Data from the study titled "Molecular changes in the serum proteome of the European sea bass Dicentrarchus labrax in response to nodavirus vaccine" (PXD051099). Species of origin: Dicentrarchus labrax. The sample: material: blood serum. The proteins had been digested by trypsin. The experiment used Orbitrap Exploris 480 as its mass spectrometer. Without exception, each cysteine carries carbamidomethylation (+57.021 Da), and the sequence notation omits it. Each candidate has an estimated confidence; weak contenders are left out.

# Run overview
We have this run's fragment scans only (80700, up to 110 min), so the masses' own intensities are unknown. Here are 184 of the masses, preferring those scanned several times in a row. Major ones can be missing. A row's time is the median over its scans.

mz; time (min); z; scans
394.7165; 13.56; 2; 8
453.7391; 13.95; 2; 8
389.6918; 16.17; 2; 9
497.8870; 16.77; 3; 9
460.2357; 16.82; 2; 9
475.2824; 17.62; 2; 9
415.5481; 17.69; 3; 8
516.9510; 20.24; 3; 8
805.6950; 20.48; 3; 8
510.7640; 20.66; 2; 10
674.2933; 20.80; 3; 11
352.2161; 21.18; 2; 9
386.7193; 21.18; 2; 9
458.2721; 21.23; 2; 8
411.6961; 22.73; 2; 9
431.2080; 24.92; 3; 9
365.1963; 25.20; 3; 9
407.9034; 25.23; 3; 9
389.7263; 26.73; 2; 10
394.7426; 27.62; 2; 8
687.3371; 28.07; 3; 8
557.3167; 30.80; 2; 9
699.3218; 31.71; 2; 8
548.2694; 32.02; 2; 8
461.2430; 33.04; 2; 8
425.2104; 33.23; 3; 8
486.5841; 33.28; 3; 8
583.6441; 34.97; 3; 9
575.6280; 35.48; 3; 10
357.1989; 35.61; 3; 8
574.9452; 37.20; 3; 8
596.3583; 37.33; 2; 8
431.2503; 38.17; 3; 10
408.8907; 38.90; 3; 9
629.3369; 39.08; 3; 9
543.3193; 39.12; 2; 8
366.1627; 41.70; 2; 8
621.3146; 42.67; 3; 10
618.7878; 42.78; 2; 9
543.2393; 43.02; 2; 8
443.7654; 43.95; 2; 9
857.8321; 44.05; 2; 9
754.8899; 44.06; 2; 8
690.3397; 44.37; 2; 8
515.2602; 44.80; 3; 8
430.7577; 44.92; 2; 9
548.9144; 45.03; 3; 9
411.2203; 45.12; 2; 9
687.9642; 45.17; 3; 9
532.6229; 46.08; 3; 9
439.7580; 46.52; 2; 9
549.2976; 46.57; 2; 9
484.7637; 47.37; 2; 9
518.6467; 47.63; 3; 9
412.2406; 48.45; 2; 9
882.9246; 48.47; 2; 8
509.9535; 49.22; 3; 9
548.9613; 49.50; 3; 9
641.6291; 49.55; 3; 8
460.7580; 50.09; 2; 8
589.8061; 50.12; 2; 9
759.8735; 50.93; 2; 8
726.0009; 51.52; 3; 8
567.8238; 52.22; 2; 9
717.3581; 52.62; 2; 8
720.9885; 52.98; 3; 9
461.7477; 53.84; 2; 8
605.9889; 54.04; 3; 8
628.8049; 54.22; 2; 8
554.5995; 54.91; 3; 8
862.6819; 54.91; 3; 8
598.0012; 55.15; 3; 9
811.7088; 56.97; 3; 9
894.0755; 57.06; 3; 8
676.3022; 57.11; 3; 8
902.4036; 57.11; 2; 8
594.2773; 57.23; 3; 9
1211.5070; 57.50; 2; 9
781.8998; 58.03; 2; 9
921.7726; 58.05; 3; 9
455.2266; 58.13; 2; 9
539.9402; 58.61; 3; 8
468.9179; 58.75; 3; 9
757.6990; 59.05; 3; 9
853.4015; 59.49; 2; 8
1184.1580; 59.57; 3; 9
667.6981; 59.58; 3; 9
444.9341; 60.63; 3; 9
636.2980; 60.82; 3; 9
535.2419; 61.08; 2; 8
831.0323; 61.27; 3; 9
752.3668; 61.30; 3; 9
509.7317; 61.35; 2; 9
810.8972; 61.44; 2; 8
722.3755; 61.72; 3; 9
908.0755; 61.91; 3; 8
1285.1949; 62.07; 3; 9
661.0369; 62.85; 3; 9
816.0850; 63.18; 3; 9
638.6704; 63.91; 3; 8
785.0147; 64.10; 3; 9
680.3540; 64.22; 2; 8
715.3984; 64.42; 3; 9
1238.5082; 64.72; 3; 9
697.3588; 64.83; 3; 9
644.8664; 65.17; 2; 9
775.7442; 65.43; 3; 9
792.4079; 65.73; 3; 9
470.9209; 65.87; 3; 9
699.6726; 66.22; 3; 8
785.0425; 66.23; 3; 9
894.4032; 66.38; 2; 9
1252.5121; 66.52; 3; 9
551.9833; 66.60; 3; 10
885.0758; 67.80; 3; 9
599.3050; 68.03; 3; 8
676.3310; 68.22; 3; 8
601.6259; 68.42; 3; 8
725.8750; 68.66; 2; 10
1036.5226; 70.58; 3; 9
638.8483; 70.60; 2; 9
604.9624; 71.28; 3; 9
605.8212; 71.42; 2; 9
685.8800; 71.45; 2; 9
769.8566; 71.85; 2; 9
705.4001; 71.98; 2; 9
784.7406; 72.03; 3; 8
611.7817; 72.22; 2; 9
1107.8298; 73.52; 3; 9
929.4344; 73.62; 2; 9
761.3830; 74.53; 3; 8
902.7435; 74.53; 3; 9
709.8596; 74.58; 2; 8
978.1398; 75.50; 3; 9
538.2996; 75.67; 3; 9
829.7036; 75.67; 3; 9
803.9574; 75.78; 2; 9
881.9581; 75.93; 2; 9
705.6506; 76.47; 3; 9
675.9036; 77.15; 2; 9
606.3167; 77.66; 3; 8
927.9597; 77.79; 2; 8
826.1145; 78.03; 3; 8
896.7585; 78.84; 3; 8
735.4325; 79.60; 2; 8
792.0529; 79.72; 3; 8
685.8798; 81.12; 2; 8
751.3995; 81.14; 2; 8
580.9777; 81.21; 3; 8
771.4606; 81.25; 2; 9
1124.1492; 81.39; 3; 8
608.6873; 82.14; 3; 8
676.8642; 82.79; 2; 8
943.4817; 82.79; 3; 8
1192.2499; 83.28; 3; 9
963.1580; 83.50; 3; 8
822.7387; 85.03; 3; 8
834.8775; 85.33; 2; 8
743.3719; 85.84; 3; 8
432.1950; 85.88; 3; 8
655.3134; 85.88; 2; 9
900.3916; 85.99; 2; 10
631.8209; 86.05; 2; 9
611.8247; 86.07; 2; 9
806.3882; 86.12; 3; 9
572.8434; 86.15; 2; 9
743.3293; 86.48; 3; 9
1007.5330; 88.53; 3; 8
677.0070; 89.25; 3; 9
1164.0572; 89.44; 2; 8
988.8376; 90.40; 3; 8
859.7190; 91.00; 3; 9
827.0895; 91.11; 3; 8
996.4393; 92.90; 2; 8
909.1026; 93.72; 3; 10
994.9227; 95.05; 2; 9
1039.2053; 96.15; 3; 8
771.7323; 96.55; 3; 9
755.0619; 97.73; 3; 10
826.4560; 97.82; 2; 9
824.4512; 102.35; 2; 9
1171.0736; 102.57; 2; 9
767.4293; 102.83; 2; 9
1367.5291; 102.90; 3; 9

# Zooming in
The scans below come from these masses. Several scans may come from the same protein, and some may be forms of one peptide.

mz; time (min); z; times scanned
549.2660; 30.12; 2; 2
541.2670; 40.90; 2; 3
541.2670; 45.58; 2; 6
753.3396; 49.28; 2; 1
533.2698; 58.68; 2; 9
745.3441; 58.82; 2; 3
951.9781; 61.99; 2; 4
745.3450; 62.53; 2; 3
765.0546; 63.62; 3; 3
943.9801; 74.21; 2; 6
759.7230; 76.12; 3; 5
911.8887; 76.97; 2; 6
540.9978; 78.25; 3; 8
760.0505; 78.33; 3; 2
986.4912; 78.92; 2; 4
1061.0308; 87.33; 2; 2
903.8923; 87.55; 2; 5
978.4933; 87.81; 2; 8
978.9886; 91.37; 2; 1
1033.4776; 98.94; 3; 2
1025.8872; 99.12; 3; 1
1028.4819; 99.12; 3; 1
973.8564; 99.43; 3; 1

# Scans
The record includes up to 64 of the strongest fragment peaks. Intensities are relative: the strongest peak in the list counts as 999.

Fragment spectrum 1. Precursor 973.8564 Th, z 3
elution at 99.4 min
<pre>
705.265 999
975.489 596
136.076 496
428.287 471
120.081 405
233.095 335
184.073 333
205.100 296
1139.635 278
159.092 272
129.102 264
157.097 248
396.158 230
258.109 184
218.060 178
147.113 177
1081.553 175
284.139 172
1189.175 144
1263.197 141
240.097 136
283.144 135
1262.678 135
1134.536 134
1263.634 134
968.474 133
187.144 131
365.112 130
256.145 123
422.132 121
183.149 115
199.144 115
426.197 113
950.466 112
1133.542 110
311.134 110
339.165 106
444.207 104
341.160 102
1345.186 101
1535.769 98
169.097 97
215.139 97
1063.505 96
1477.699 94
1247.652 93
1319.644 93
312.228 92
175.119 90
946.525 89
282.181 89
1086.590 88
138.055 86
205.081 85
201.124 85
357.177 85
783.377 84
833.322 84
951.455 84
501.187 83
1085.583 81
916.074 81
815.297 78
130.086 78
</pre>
Best candidate: TMYFVSDNMPLRVNEILQNILPALK [high]
Explained peaks:
mz,ion
147.113,y1+
428.287,y4+
1139.635,y20++
1189.175,y21++
233.095,b2+
396.158,b3+
1133.542,b19++
129.102,y1-H2O+
130.086,y1-NH3+
205.100,a2+
282.181,int(LPA)
339.165,int(NEI-H2O)
357.177,int(NEI)
120.081,imm. F
136.076,imm. Y

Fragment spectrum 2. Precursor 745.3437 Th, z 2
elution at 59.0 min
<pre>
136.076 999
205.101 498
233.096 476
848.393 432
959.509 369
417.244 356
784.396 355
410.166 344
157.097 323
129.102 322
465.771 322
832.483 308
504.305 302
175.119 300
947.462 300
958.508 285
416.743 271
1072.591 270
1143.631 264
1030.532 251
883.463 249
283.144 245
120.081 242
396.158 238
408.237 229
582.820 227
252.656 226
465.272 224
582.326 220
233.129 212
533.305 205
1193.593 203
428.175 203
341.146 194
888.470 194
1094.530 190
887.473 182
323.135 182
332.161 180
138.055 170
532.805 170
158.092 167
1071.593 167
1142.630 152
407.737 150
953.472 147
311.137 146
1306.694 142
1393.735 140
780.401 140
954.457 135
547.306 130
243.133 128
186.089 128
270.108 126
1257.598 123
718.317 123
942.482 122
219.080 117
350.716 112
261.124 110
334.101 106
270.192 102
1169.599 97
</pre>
Best candidate: TMYFVSDNM[+15.9949]PLR [high]
Explained peaks:
mz,ion
175.119,y1+
848.393,y7+
947.462,y8+
1094.530,y9+
1257.598,y10+
233.096,b2+
396.158,b3+
158.092,y1-NH3+
270.192,y2-H2O+
784.396,y7-CH4SO+
883.463,y8-CH4SO+
1030.532,y9-CH4SO+
1193.593,y10-CH4SO+
205.101,a2+
120.081,imm. F
136.076,imm. Y

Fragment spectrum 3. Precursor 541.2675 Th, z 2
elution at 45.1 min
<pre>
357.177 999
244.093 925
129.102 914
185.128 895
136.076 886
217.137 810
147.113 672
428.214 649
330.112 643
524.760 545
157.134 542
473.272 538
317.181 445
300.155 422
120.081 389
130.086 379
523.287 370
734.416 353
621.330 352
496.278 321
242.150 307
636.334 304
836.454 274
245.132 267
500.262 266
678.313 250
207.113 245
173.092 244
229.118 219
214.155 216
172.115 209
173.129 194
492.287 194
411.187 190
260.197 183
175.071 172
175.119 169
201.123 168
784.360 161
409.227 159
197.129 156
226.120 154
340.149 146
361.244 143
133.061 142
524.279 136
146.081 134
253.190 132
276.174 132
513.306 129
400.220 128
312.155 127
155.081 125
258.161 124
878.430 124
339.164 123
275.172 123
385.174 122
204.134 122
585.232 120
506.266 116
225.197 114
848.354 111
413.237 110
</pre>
Best candidate: EAM[+15.9949]LEMTLK [very high]
Explained peaks:
mz,ion
147.113,y1+
260.197,y2+
361.244,y3+
492.287,y4+
621.330,y5+
734.416,y6+
129.102,y1-H2O+
130.086,y1-NH3+
330.112,b3-H2O+
173.092,a2+

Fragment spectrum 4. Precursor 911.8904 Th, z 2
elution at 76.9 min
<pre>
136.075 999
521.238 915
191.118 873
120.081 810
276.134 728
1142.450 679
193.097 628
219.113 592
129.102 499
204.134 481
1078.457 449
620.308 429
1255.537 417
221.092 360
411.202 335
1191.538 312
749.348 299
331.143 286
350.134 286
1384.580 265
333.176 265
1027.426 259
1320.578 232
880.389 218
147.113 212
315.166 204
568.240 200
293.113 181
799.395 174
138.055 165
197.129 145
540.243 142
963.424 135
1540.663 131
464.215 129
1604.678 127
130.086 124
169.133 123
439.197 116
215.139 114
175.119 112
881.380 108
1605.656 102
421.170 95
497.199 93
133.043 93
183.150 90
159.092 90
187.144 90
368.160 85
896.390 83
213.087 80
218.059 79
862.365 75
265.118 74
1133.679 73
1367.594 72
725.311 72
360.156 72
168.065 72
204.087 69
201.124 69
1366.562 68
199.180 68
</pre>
Best candidate: AFGYEIDM[+15.9949]MEVGMEGK [high]; or AFGYEIDMM[+15.9949]EVGMEGK [very low]
Explained peaks, assuming the first:
mz,ion
147.113,y1+
204.134,y2+
333.176,y3+
464.215,y4+
521.238,y5+
620.308,y6+
749.348,y7+
880.389,y8+
1027.426,y9+
1142.450,y10+
1255.537,y11+
1384.580,y12+
219.113,b2+
276.134,b3+
439.197,b4+
568.240,b5+
129.102,y1-H2O+
130.086,y1-NH3+
315.166,y3-H2O+
963.424,y9-CH4SO+
1078.457,y10-CH4SO+
1191.538,y11-CH4SO+
1320.578,y12-CH4SO+
1366.562,y12-H2O+
1540.663,y14-CH4SO+
191.118,a2+
411.202,a4+
540.243,a5+
193.097,int(GY-CO)
221.092,int(GY)
265.118,int(YE-CO)
293.113,int(YE)
350.134,int(GYE)
360.156,int(MEV)
368.160,int(FGY)
497.199,int(FGYE)
120.081,imm. F
136.075,imm. Y

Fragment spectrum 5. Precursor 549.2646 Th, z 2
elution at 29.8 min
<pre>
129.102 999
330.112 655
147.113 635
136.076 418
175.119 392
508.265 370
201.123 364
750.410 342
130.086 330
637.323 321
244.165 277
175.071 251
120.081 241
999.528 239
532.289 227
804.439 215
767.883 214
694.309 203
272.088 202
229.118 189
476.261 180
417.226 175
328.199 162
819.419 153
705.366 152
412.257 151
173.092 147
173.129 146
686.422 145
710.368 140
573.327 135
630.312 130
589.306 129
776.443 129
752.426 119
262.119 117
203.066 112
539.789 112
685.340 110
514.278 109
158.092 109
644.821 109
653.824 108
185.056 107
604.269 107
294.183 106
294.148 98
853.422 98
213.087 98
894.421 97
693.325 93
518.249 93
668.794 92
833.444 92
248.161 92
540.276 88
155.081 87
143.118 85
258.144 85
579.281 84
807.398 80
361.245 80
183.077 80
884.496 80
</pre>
Against scan 3, the neutral mass is about 15.99 Da heavier. The peaks in common include that scan's y1+ and y3+. Shifted by that mass: that scan's y5+ to 637.323, y6+ to 750.410.
Best candidate: EAM[+15.9949]LEM[+15.9949]TLK [very high]
Explained peaks:
mz,ion
147.113,y1+
361.245,y3+
637.323,y5+
750.410,y6+
129.102,y1-H2O+
130.086,y1-NH3+
573.327,y5-CH4SO+
833.444,y7-CH4SO+
183.077,b2-H2O+
330.112,b3-H2O+
173.092,a2+

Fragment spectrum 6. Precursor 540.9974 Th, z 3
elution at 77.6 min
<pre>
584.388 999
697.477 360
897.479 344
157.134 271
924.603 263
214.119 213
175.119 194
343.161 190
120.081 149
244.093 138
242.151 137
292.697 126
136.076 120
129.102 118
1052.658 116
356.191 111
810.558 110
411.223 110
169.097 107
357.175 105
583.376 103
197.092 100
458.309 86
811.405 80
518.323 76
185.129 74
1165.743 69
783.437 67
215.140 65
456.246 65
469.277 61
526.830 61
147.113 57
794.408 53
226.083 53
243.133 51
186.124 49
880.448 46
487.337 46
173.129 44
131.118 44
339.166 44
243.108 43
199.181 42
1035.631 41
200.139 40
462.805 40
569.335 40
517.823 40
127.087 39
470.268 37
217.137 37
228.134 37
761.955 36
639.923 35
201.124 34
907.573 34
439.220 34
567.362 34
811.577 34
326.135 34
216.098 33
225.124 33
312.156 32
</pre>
Best candidate: VNEILQNILPALKR [very high]
Explained peaks:
mz,ion
175.119,y1+
487.337,y4+
584.388,y5+
292.697,y5++
697.477,y6+
810.558,y7+
924.603,y8+
462.805,y8++
1052.658,y9+
526.830,y9++
1165.743,y10+
583.376,y10++
639.923,y11++
214.119,b2+
343.161,b3+
456.246,b4+
569.335,b5+
200.139,y3-NH3++
567.362,y5-NH3+
907.573,y8-NH3+
1035.631,y9-NH3+
518.323,y9-NH3++
197.092,b2-NH3+
326.135,b3-NH3+
439.220,b4-NH3+
794.408,b7-NH3+
186.124,a2+
157.134,int(AL-CO)
169.097,int(PA)
185.129,int(AL)
215.140,int(EI-CO)
216.098,int(NE-CO)
225.124,int(EI-H2O)
226.083,int(NE-H2O)
228.134,int(NI)
242.151,int(LQ)
243.108,int(QN)
243.133,int(EI)
244.093,int(NE)
339.166,int(NEI-H2O)
356.191,int(LQN)
357.175,int(NEI)
469.277,int(ILQN)

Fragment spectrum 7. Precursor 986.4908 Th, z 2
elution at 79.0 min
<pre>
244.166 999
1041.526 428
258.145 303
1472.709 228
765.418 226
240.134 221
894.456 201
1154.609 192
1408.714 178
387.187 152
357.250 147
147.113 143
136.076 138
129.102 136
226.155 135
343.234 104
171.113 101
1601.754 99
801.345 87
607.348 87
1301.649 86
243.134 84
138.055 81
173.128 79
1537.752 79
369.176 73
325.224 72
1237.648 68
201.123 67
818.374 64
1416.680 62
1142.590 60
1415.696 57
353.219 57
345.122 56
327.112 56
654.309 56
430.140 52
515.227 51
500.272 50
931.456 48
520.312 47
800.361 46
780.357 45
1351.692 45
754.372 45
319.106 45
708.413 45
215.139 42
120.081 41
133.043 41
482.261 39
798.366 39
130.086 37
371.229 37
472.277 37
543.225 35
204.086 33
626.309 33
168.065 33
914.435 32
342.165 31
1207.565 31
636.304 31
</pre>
Best candidate: IGSLEGNM[+15.9949]IFEGTSYLPK [very high]
Explained peaks:
mz,ion
147.113,y1+
244.166,y2+
357.250,y3+
520.312,y4+
607.348,y5+
765.418,y7+
894.456,y8+
1041.526,y9+
1154.609,y10+
1301.649,y11+
1415.696,y12+
1472.709,y13+
1601.754,y14+
171.113,b2+
258.145,b3+
371.229,b4+
500.272,b5+
818.374,b8+
931.456,b9+
1207.565,b11+
129.102,y1-H2O+
130.086,y1-NH3+
226.155,y2-H2O+
1237.648,y11-CH4SO+
1351.692,y12-CH4SO+
1408.714,y13-CH4SO+
1537.752,y14-CH4SO+
240.134,b3-H2O+
353.219,b4-H2O+
482.261,b5-H2O+
654.309,b7-NH3+
754.372,b8-CH4SO+
800.361,b8-H2O+
801.345,b8-NH3+
914.435,b9-NH3+
343.234,a4+
472.277,a5+
173.128,int(SL-CO)
201.123,int(SL)
215.139,int(LE-CO)
243.134,int(LE)
319.106,int(GNM[+15.9949])
387.187,int(GSLE)
120.081,imm. F
136.076,imm. Y

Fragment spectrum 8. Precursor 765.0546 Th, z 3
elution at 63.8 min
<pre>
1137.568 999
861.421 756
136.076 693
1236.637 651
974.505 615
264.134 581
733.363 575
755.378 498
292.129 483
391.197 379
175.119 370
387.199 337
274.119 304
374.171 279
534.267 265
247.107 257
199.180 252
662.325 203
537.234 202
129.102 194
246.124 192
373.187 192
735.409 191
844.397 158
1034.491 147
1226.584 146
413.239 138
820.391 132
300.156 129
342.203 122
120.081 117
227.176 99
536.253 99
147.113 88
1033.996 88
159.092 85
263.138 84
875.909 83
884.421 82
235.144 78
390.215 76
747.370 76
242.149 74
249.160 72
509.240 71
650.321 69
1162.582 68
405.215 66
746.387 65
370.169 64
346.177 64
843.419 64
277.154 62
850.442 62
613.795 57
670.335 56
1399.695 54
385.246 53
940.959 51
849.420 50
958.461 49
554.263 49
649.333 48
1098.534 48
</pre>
Best candidate: ILDALQGNEIGATM[+15.9949]DPTKFSR [very high]
Explained peaks:
mz,ion
175.119,y1+
735.409,y6+
850.442,y7+
1098.534,y9+
1226.584,y11+
613.795,y11++
670.335,y12++
820.391,y15++
884.421,y16++
940.959,y17++
1033.996,y19++
227.176,b2+
342.203,b3+
413.239,b4+
1162.582,y11-CH4SO+
875.909,y16-NH3++
199.180,a2+
385.246,a4+
120.081,imm. F
1034.491,y19++ isotope
Likely co-fragmented peptide: QYVYLQAQFPDR (2+, m/z 764.38): b2+ 292.129, y3+ 387.199, b3+ 391.197, y4+ 534.267, b4+ 554.263, y5+ 662.325, y6+ 733.363, y7+ 861.421, y8+ 974.505, y9+ 1137.568, y10+ 1236.637, y11+ 1399.695

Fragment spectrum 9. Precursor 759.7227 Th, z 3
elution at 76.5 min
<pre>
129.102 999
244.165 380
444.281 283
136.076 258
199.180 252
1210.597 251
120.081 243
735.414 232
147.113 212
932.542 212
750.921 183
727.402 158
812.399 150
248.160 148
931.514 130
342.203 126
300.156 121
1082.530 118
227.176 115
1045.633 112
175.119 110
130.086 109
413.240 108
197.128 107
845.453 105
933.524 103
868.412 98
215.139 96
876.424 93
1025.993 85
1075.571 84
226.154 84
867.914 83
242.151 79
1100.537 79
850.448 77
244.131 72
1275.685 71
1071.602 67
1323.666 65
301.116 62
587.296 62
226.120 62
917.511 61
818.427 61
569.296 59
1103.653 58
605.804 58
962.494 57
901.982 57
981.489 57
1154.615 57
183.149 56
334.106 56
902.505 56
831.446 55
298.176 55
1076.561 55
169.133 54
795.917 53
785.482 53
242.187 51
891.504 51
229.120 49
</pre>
Relative to scan 8, this peptide measures about 16.00 Da lighter. The peaks in common include scan 8's b2+, b3+, b4+, y1+, y6+ and y7+. Moved by the same mass, divided by the ion's charge: scan 8's y9+ to 1082.530, y11+ to 1210.597, y11++ to 605.804, y15++ to 812.399, y16++ to 876.424.
Best candidate: ILDALQGNEIGATMDPTKFSR [very high]
Explained peaks:
mz,ion
175.119,y1+
735.414,y6+
850.448,y7+
981.489,y8+
1082.530,y9+
1210.597,y11+
605.804,y11++
1323.666,y12+
812.399,y15++
876.424,y16++
1025.993,y19++
227.176,b2+
342.203,b3+
413.240,b4+
867.914,y16-NH3++
199.180,a2+
242.151,int(IGA)
300.156,int(LDA)
301.116,int(GNE)
120.081,imm. F
868.412,y16-NH3++ isotope

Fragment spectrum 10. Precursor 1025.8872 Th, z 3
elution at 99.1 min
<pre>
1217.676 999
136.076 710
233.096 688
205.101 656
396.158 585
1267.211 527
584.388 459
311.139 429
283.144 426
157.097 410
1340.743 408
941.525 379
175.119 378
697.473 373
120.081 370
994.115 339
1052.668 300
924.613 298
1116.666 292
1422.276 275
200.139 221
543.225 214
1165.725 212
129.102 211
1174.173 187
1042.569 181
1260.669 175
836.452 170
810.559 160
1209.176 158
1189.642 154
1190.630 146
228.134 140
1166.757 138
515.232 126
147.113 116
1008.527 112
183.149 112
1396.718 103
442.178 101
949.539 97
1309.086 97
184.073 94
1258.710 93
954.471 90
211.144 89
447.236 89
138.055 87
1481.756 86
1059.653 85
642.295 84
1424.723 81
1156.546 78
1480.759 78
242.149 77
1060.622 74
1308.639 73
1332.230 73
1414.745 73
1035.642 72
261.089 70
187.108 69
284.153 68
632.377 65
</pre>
Compared with scan 1, this peptide measures about 156.09 Da heavier. Shared peaks include that scan's b2+ and b3+. Moved by the same mass, divided by the ion's charge: that scan's y4+ to 584.388 (y5+ here), y20++ to 1217.676 (y21++ here), y21++ to 1267.211 (y22++ here).
Best candidate: TMYFVSDNMPLRVNEILQNILPALKR [very high]
Explained peaks:
mz,ion
175.119,y1+
584.388,y5+
697.473,y6+
810.559,y7+
924.613,y8+
1052.668,y9+
1165.725,y10+
994.115,y17++
1059.653,y18++
1116.666,y19++
1174.173,y20++
1217.676,y21++
1267.211,y22++
1340.743,y23++
1422.276,y24++
233.096,b2+
396.158,b3+
543.225,b4+
642.295,b5+
200.139,y3-NH3++
1035.642,y9-NH3+
1209.176,y21-NH3++
1258.710,y22-NH3++
1332.230,y23-NH3++
205.101,a2+
515.232,a4+
183.149,int(PL-CO)
187.108,int(VS)
211.144,int(PL)
228.134,int(NI)
242.149,int(LQ)
120.081,imm. F
136.076,imm. Y
Likely co-fragmented peptide: FYMEGYAFTPGNLLNWK (2+, m/z 1025.99): y1+ 147.113, b2+ 311.139, b3+ 442.178, y3+ 447.236, y8+ 941.525, y9+ 1042.569, y10+ 1189.642, y11+ 1260.669, y13+ 1480.759

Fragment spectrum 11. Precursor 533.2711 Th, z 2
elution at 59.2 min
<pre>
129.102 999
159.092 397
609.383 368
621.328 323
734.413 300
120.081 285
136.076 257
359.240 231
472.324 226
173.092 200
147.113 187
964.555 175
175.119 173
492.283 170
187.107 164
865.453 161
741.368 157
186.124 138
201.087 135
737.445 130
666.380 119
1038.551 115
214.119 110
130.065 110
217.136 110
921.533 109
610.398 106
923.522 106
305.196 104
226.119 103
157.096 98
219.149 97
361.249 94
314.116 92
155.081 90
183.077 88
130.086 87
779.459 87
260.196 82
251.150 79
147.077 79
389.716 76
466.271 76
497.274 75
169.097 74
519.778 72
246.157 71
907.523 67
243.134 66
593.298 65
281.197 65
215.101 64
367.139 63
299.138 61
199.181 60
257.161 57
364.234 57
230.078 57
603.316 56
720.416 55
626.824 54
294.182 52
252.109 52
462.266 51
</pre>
Relative to scan 3, the neutral mass is about 15.99 Da lighter. Shared peaks include that scan's y1+, y2+, y3+, y4+, y5+ and y6+.
Best candidate: EAMLEMTLK [very high]
Explained peaks:
mz,ion
147.113,y1+
260.196,y2+
361.249,y3+
492.283,y4+
621.328,y5+
734.413,y6+
865.453,y7+
201.087,b2+
129.102,y1-H2O+
130.086,y1-NH3+
603.316,y5-H2O+
183.077,b2-H2O+
314.116,b3-H2O+
173.092,a2+

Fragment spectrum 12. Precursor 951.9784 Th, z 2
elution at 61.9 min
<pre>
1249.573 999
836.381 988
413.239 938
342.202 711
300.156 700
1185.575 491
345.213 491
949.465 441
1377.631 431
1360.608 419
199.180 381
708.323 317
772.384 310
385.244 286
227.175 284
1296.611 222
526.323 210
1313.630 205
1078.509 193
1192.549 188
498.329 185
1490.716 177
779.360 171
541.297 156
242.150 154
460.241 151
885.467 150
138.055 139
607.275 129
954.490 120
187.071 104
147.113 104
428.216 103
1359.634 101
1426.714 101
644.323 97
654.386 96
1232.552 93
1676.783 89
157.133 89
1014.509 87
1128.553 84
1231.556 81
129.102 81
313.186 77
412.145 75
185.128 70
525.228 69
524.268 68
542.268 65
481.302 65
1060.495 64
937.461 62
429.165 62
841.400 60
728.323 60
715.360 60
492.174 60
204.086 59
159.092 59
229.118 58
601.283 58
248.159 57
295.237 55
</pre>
Compared with scan 8, the neutral mass is about 390.20 Da lighter. Recurring here: scan 8's b2+, b3+ and b4+. Moved by the same mass: scan 8's y6+ to 345.213 (y3+ here), y7+ to 460.241 (y4+ here), y9+ to 708.323 (y6+ here), y11+ to 836.381 (y8+ here).
Best candidate: ILDALQGNEIGATM[+15.9949]DPTK [very high]
Explained peaks:
mz,ion
147.113,y1+
248.159,y2+
345.213,y3+
460.241,y4+
607.275,y5+
708.323,y6+
779.360,y7+
836.381,y8+
949.465,y9+
1078.509,y10+
1192.549,y11+
1249.573,y12+
1377.631,y13+
1490.716,y14+
1676.783,y16+
227.175,b2+
342.202,b3+
413.239,b4+
526.323,b5+
654.386,b6+
954.490,b9+
129.102,y1-H2O+
644.323,y6-CH4SO+
715.360,y7-CH4SO+
772.384,y8-CH4SO+
885.467,y9-CH4SO+
1014.509,y10-CH4SO+
1060.495,y10-H2O+
1128.553,y11-CH4SO+
1185.575,y12-CH4SO+
1231.556,y12-H2O+
1232.552,y12-NH3+
1313.630,y13-CH4SO+
1360.608,y13-NH3+
1426.714,y14-CH4SO+
937.461,b9-NH3+
199.180,a2+
385.244,a4+
498.329,a5+
157.133,int(AL-CO)
185.128,int(AL)
187.071,int(DA)
229.118,int(LD)
242.150,int(LQ)
300.156,int(LDA)
313.186,int(ALQ)
428.216,int(DALQ)

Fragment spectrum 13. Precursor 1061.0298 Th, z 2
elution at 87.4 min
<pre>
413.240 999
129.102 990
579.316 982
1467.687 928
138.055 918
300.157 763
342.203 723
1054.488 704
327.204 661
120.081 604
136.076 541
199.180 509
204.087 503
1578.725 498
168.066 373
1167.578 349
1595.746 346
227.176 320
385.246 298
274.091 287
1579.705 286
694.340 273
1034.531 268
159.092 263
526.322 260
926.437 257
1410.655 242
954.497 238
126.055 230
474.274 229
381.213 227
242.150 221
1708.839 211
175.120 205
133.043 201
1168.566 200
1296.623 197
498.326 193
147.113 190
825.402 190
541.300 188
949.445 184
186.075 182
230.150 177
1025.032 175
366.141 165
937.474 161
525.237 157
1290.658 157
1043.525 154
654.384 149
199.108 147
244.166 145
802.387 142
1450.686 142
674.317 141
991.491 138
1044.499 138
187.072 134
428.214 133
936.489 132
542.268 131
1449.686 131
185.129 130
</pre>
Against scan 9, this peptide measures about 156.10 Da lighter. The peaks in common include that scan's b2+, b3+ and b4+. Moved by the same mass: that scan's y6+ to 579.316 (y5+ here), y7+ to 694.340 (y6+ here), y9+ to 926.437 (y8+ here), y11+ to 1054.488 (y10+ here), y12+ to 1167.578 (y11+ here).
Best candidate: ILDALQGNEIGATMDPTKFS [very high]
Explained peaks:
mz,ion
381.213,y3+
579.316,y5+
694.340,y6+
926.437,y8+
1054.488,y10+
1167.578,y11+
1296.623,y12+
1410.655,y13+
1467.687,y14+
1595.746,y15+
1708.839,y16+
227.176,b2+
342.203,b3+
413.240,b4+
526.322,b5+
654.384,b6+
954.497,b9+
1449.686,y14-H2O+
1578.725,y15-NH3+
936.489,b9-H2O+
937.474,b9-NH3+
199.180,a2+
385.246,a4+
185.129,int(AL)
187.072,int(DA)
199.108,int(PT)
230.150,int(TK)
242.150,int(LQ)
300.157,int(LDA)
327.204,int(PTK)
428.214,int(DALQ)
474.274,int(PTKF)
120.081,imm. F
1450.686,y14-H2O+ isotope

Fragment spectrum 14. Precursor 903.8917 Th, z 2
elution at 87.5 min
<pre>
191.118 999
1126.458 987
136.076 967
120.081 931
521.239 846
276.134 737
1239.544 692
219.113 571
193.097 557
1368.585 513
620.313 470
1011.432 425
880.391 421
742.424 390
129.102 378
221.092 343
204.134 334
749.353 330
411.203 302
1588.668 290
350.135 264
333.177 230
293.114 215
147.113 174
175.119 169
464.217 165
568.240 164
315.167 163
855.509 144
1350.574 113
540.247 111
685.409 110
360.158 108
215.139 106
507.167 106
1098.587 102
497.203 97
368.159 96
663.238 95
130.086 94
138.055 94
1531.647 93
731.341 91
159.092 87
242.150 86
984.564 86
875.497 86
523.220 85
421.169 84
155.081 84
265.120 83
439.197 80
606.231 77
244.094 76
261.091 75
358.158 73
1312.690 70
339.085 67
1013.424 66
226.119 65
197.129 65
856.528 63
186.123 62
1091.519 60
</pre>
Against scan 4, the neutral mass is about 16.00 Da lighter. Recurring here: scan 4's y1+, y2+, y3+, y4+, y5+, y6+, y7+ and y8+. Shifted by that mass: that scan's y9+ to 1011.432, y10+ to 1126.458, y11+ to 1239.544, y12+ to 1368.585.
Best candidate: AFGYEIDMMEVGMEGK [very high]
Explained peaks:
mz,ion
147.113,y1+
204.134,y2+
333.177,y3+
464.217,y4+
521.239,y5+
620.313,y6+
749.353,y7+
880.391,y8+
1011.432,y9+
1126.458,y10+
1239.544,y11+
1368.585,y12+
1531.647,y13+
1588.668,y14+
219.113,b2+
276.134,b3+
439.197,b4+
568.240,b5+
129.102,y1-H2O+
130.086,y1-NH3+
186.123,y2-H2O+
315.167,y3-H2O+
731.341,y7-H2O+
1350.574,y12-H2O+
191.118,a2+
411.203,a4+
540.247,a5+
193.097,int(GY-CO)
221.092,int(GY)
261.091,int(ME)
265.120,int(YE-CO)
293.114,int(YE)
350.135,int(GYE)
360.158,int(IDM)
368.159,int(FGY)
497.203,int(FGYE)
120.081,imm. F
136.076,imm. Y

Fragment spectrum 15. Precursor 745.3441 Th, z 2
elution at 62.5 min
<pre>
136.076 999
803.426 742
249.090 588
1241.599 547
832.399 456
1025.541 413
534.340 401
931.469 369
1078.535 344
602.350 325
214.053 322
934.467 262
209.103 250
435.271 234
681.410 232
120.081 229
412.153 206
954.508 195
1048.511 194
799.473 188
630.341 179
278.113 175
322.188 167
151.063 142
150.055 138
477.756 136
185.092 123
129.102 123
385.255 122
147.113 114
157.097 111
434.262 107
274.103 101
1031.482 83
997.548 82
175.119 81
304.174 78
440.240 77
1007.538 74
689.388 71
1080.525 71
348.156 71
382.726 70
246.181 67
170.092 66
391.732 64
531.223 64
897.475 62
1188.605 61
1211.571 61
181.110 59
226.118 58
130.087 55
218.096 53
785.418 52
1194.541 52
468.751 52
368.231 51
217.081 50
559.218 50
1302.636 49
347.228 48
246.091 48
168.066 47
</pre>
Best candidate: TM[+15.9949]YFVSDNMPLR [very high]
Explained peaks:
mz,ion
175.119,y1+
385.255,y3+
630.341,y5+
832.399,y7+
931.469,y8+
1078.535,y9+
1241.599,y10+
249.090,b2+
412.153,b3+
559.218,b4+
368.231,y3-NH3+
185.092,b2-CH4SO+
348.156,b3-CH4SO+
120.081,imm. F
136.076,imm. Y

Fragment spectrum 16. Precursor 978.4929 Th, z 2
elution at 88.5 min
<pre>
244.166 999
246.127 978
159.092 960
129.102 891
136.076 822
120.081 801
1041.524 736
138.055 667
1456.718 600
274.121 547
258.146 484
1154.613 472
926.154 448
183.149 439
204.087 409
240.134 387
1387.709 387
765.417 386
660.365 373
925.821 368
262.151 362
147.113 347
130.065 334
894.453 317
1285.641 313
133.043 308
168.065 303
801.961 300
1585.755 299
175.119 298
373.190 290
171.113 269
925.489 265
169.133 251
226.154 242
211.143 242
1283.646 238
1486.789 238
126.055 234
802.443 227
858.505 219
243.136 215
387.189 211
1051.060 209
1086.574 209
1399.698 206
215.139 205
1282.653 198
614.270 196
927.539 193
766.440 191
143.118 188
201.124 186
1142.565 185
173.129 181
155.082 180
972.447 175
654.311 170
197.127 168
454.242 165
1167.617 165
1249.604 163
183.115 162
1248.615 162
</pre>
Relative to scan 7, the neutral mass is about 16.00 Da lighter. Shared peaks include scan 7's b2+, b3+, y1+, y2+, y7+, y8+, y9+ and y10+. Shifted by that mass: scan 7's y11+ to 1285.641, y12+ to 1399.698, y13+ to 1456.718, y14+ to 1585.755.
Best candidate: IGSLEGNMIFEGTSYLPK [very high]
Explained peaks:
mz,ion
147.113,y1+
244.166,y2+
765.417,y7+
894.453,y8+
1041.524,y9+
1154.613,y10+
1285.641,y11+
1399.698,y12+
1456.718,y13+
1585.755,y14+
171.113,b2+
258.146,b3+
129.102,y1-H2O+
226.154,y2-H2O+
240.134,b3-H2O+
654.311,b7-NH3+
143.118,a2+
387.189,int(GSLE)
120.081,imm. F
136.076,imm. Y

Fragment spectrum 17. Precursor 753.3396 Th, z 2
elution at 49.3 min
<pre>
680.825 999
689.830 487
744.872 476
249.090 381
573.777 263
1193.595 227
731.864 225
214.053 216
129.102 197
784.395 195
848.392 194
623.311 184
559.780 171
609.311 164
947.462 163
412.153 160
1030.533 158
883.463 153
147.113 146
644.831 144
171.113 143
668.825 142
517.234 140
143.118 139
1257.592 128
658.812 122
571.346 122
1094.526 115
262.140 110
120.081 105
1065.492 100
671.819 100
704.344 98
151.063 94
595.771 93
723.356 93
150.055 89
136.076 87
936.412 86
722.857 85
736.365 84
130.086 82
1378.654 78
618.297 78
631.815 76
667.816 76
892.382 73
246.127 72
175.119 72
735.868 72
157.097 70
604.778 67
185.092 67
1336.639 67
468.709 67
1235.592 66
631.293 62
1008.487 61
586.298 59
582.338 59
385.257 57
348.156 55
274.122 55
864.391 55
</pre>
Compared with scan 15, the neutral mass is about 15.99 Da heavier. Recurring here: scan 15's b2+, b3+, y1+ and y3+. Moved by the same mass: scan 15's y7+ to 848.392, y8+ to 947.462, y9+ to 1094.526, y10+ to 1257.592.
Best candidate: TM[+15.9949]YFVSDNM[+15.9949]PLR [very high]
Explained peaks:
mz,ion
175.119,y1+
385.257,y3+
848.392,y7+
947.462,y8+
1094.526,y9+
1257.592,y10+
249.090,b2+
412.153,b3+
582.338,y5-CH4SO+
784.395,y7-CH4SO+
883.463,y8-CH4SO+
1030.533,y9-CH4SO+
1193.595,y10-CH4SO+
185.092,b2-CH4SO+
348.156,b3-CH4SO+
120.081,imm. F
136.076,imm. Y

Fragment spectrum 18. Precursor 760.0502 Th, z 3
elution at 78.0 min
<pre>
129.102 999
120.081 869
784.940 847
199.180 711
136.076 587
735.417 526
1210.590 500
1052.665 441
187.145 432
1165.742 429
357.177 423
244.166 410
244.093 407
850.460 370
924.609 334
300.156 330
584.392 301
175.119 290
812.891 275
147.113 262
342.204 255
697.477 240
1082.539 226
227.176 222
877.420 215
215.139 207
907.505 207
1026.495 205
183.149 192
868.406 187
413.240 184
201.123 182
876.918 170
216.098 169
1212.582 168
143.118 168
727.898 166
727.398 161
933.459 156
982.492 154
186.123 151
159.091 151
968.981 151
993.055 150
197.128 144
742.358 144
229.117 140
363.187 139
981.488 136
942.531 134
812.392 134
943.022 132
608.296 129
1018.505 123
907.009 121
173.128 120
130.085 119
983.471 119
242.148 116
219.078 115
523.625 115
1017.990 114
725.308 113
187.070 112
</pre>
Compared with scan 9, this peptide measures about 0.98 Da heavier. Shared peaks include scan 9's b2+, b3+, b4+, y1+, y6+, y8+, y9+ and y11+. Moved by the same mass, divided by the ion's charge: that scan's y15++ to 812.891, y16++ to 876.918, y19++ to 1026.495.
Best candidate: ILDALQGN[+0.9840]EIGATMDPTKFSR [moderate]; or ILDALQ[+0.9840]GNEIGATMDPTKFSR [very low]
Explained peaks, assuming the first:
mz,ion
175.119,y1+
735.417,y6+
981.488,y8+
1082.539,y9+
1210.590,y11+
812.891,y15++
876.918,y16++
933.459,y17++
968.981,y18++
1026.495,y19++
227.176,b2+
342.204,b3+
413.240,b4+
868.406,y16-NH3++
1017.990,y19-NH3++
199.180,a2+
242.148,int(IGA)
300.156,int(LDA)
120.081,imm. F
877.420,y16++ isotope
982.492,y8+ isotope

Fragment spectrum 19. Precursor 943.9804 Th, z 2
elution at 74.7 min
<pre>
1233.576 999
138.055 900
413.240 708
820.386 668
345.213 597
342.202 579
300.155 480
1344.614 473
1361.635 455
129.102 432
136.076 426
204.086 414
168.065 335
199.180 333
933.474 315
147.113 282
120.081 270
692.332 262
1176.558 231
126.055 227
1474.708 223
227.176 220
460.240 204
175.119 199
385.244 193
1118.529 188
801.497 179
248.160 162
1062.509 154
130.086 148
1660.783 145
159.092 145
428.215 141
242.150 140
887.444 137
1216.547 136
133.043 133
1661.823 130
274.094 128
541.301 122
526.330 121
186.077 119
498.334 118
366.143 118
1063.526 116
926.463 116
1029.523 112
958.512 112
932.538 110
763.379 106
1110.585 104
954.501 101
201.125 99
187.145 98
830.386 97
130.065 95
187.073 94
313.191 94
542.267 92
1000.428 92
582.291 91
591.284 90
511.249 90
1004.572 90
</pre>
Against scan 12, the neutral mass is about 16.00 Da lighter. The peaks in common include scan 12's b3+, b4+, b5+, b9+, y1+, y2+, y3+ and y4+. Shifted by that mass: that scan's y5+ to 591.284, y6+ to 692.332, y8+ to 820.386, y9+ to 933.474, y10+ to 1062.509.
Best candidate: ILDALQGNEIGATMDPTK [very high]
Explained peaks:
mz,ion
147.113,y1+
248.160,y2+
345.213,y3+
460.240,y4+
591.284,y5+
692.332,y6+
820.386,y8+
933.474,y9+
1062.509,y10+
1176.558,y11+
1233.576,y12+
1361.635,y13+
1474.708,y14+
1660.783,y16+
887.444,y17++
227.176,b2+
342.202,b3+
413.240,b4+
526.330,b5+
954.501,b9+
129.102,y1-H2O+
130.086,y1-NH3+
1216.547,y12-NH3+
1344.614,y13-NH3+
199.180,a2+
385.244,a4+
187.073,int(DA)
242.150,int(LQ)
300.155,int(LDA)
428.215,int(DALQ)

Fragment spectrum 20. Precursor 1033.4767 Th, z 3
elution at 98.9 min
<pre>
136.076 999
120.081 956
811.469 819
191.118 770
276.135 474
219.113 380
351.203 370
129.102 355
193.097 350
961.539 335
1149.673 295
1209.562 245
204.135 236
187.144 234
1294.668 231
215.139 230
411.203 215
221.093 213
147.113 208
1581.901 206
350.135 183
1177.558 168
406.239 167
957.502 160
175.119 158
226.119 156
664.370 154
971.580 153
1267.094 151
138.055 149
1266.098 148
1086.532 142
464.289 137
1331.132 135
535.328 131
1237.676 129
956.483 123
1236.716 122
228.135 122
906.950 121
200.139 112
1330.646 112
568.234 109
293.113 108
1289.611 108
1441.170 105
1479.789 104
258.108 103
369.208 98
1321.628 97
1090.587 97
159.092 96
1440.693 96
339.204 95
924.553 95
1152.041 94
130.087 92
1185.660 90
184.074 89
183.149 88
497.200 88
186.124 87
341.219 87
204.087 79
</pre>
Relative to scan 4, this peptide measures about 1275.64 Da heavier. The peaks in common include scan 4's b2+, b3+, b5+, y1+ and y2+.
Best candidate: AFGYEIDMMEVGM[+15.9949]EGKGFEPTVEALFGK [very high]
Explained peaks:
mz,ion
147.113,y1+
204.135,y2+
351.203,y3+
464.289,y4+
535.328,y5+
664.370,y6+
961.539,y9+
1090.587,y10+
1294.668,y12+
1479.789,y14+
906.950,y17++
956.483,y18++
1086.532,y20++
1152.041,y21++
1209.562,y22++
1266.098,y23++
219.113,b2+
276.135,b3+
568.234,b5+
129.102,y1-H2O+
130.087,y1-NH3+
186.124,y2-H2O+
1177.558,y22-CH4SO++
1321.628,y24-H2O++
191.118,a2+
193.097,int(GY-CO)
221.093,int(GY)
293.113,int(YE)
350.135,int(GYE)
120.081,imm. F
136.076,imm. Y

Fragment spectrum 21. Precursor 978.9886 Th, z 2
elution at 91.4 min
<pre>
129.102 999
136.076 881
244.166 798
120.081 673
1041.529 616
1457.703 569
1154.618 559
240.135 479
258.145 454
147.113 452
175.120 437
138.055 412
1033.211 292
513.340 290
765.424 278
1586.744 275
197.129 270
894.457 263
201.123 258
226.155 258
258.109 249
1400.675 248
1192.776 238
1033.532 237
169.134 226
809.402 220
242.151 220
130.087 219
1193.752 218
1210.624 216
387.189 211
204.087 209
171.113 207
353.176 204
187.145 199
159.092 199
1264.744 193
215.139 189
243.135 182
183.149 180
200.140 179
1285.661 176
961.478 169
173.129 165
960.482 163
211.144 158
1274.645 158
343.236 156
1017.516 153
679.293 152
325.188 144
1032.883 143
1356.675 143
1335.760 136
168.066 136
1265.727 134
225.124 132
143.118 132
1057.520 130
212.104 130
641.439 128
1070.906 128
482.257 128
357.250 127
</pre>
Compared with scan 16, this peptide measures about 0.99 Da heavier. Shared peaks include scan 16's b2+, b3+, y1+, y2+, y8+, y9+, y10+ and y11+. Shifted by that mass: scan 16's y12+ to 1400.675, y13+ to 1457.703, y14+ to 1586.744.
Best candidate: IGSLEGN[+0.9840]MIFEGTSYLPK [very high]
Explained peaks:
mz,ion
147.113,y1+
244.166,y2+
357.250,y3+
894.457,y8+
1041.529,y9+
1154.618,y10+
1285.661,y11+
1400.675,y12+
1457.703,y13+
1586.744,y14+
171.113,b2+
258.145,b3+
129.102,y1-H2O+
130.087,y1-NH3+
226.155,y2-H2O+
240.135,b3-H2O+
482.257,b5-H2O+
143.118,a2+
173.129,int(SL-CO)
183.149,int(LP-CO)
201.123,int(SL)
211.144,int(LP)
215.139,int(LE-CO)
225.124,int(LE-H2O)
243.135,int(LE)
387.189,int(GSLE)
120.081,imm. F
136.076,imm. Y

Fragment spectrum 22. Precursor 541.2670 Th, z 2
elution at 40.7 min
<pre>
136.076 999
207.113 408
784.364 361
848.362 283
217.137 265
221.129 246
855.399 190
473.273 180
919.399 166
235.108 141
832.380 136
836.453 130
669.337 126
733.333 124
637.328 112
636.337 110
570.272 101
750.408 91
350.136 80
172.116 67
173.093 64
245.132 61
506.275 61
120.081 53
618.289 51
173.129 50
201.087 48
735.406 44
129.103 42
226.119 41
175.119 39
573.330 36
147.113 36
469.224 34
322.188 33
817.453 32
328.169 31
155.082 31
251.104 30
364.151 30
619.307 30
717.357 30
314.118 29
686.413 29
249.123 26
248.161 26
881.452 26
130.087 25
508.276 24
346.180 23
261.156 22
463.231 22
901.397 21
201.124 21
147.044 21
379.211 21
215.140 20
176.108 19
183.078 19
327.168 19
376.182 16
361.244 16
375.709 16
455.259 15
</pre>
Relative to scan 5, this peptide measures about 16.00 Da lighter. The peaks in common include scan 5's y1+, y3+, y5+ and y6+.
Best candidate: EAMLEM[+15.9949]TLK [high]
Explained peaks:
mz,ion
147.113,y1+
361.244,y3+
508.276,y4+
637.328,y5+
750.408,y6+
375.709,y6++
881.452,y7+
201.087,b2+
129.103,y1-H2O+
130.087,y1-NH3+
619.307,y5-H2O+
686.413,y6-CH4SO+
817.453,y7-CH4SO+
183.078,b2-H2O+
314.118,b3-H2O+
173.093,a2+
Likely co-fragmented peptide: YADYTM[+15.9949]FR (2+, m/z 541.73): y1+ 175.119, b2+ 235.108, y2+ 322.188, b3+ 350.136, y3+ 469.224, y4+ 570.272, y5+ 733.333, y6+ 848.362, y7+ 919.399

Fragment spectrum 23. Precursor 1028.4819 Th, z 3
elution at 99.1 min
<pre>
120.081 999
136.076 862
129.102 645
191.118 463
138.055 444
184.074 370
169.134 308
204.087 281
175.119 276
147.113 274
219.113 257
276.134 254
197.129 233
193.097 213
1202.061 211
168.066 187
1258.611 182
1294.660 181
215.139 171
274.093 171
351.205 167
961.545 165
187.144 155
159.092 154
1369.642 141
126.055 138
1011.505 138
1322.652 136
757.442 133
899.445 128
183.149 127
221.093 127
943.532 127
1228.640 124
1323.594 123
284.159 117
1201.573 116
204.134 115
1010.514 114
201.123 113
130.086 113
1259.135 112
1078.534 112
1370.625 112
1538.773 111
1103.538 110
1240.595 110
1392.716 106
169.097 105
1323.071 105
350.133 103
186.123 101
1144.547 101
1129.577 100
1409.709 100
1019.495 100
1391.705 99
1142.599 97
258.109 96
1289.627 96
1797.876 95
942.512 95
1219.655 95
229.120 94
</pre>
Best candidate: AFGYEIDMMEVGMEGKGFEPTVEALFGK picked at isotope +1 [high]
Explained peaks:
mz,ion
147.113,y1+
204.134,y2+
351.205,y3+
961.545,y9+
1294.660,y12+
1078.534,y20++
1201.573,y22++
219.113,b2+
276.134,b3+
129.102,y1-H2O+
130.086,y1-NH3+
186.123,y2-H2O+
943.532,y9-H2O+
1219.655,y11-H2O+
191.118,a2+
350.133,int(GYE)
120.081,imm. F
136.076,imm. Y

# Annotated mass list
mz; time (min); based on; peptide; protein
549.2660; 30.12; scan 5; EAM[+15.9949]LEM[+15.9949]TLK; apobb.1
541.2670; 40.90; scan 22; EAMLEM[+15.9949]TLK; apobb.1
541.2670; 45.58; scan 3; EAM[+15.9949]LEMTLK; apobb.1
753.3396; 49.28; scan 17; TM[+15.9949]YFVSDNM[+15.9949]PLR; apobb.1
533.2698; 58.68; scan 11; EAMLEMTLK; apobb.1
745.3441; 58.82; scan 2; TMYFVSDNM[+15.9949]PLR; apobb.1
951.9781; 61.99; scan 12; ILDALQGNEIGATM[+15.9949]DPTK; apobb.1
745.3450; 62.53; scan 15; TM[+15.9949]YFVSDNMPLR; apobb.1
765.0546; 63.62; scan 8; ILDALQGNEIGATM[+15.9949]DPTKFSR; apobb.1
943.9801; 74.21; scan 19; ILDALQGNEIGATMDPTK; apobb.1
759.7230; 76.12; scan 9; ILDALQGNEIGATMDPTKFSR; apobb.1
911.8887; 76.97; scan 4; AFGYEIDM[+15.9949]MEVGMEGK (site uncertain); apobb.1
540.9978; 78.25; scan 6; VNEILQNILPALKR; apobb.1
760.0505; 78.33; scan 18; ILDALQGN[+0.9840]EIGATMDPTKFSR (site uncertain); apobb.1
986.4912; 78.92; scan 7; IGSLEGNM[+15.9949]IFEGTSYLPK; apobb.1
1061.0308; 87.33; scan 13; ILDALQGNEIGATMDPTKFS; apobb.1
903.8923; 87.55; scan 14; AFGYEIDMMEVGMEGK; apobb.1
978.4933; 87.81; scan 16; IGSLEGNMIFEGTSYLPK; apobb.1
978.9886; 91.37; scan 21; IGSLEGN[+0.9840]MIFEGTSYLPK; apobb.1
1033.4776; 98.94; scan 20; AFGYEIDMMEVGM[+15.9949]EGKGFEPTVEALFGK; apobb.1
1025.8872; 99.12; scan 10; TMYFVSDNMPLRVNEILQNILPALKR; apobb.1
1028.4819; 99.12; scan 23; AFGYEIDMMEVGMEGKGFEPTVEALFGK picked at isotope +1; apobb.1
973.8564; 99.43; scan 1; TMYFVSDNMPLRVNEILQNILPALK; apobb.1

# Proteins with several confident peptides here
- Scans 1, 2, 3, 4, 5, 6, 7, 8, 9, 10, 11, 12, 13, 14, 15, 16, 17, 18, 19, 20, 21, 22 and 23: 11 peptides of Vitellogenin domain-containing protein (apobb.1, A0A8C4GX89). These scans cover residues 598-618, 622-676 and 687-712 of its 3807 residues.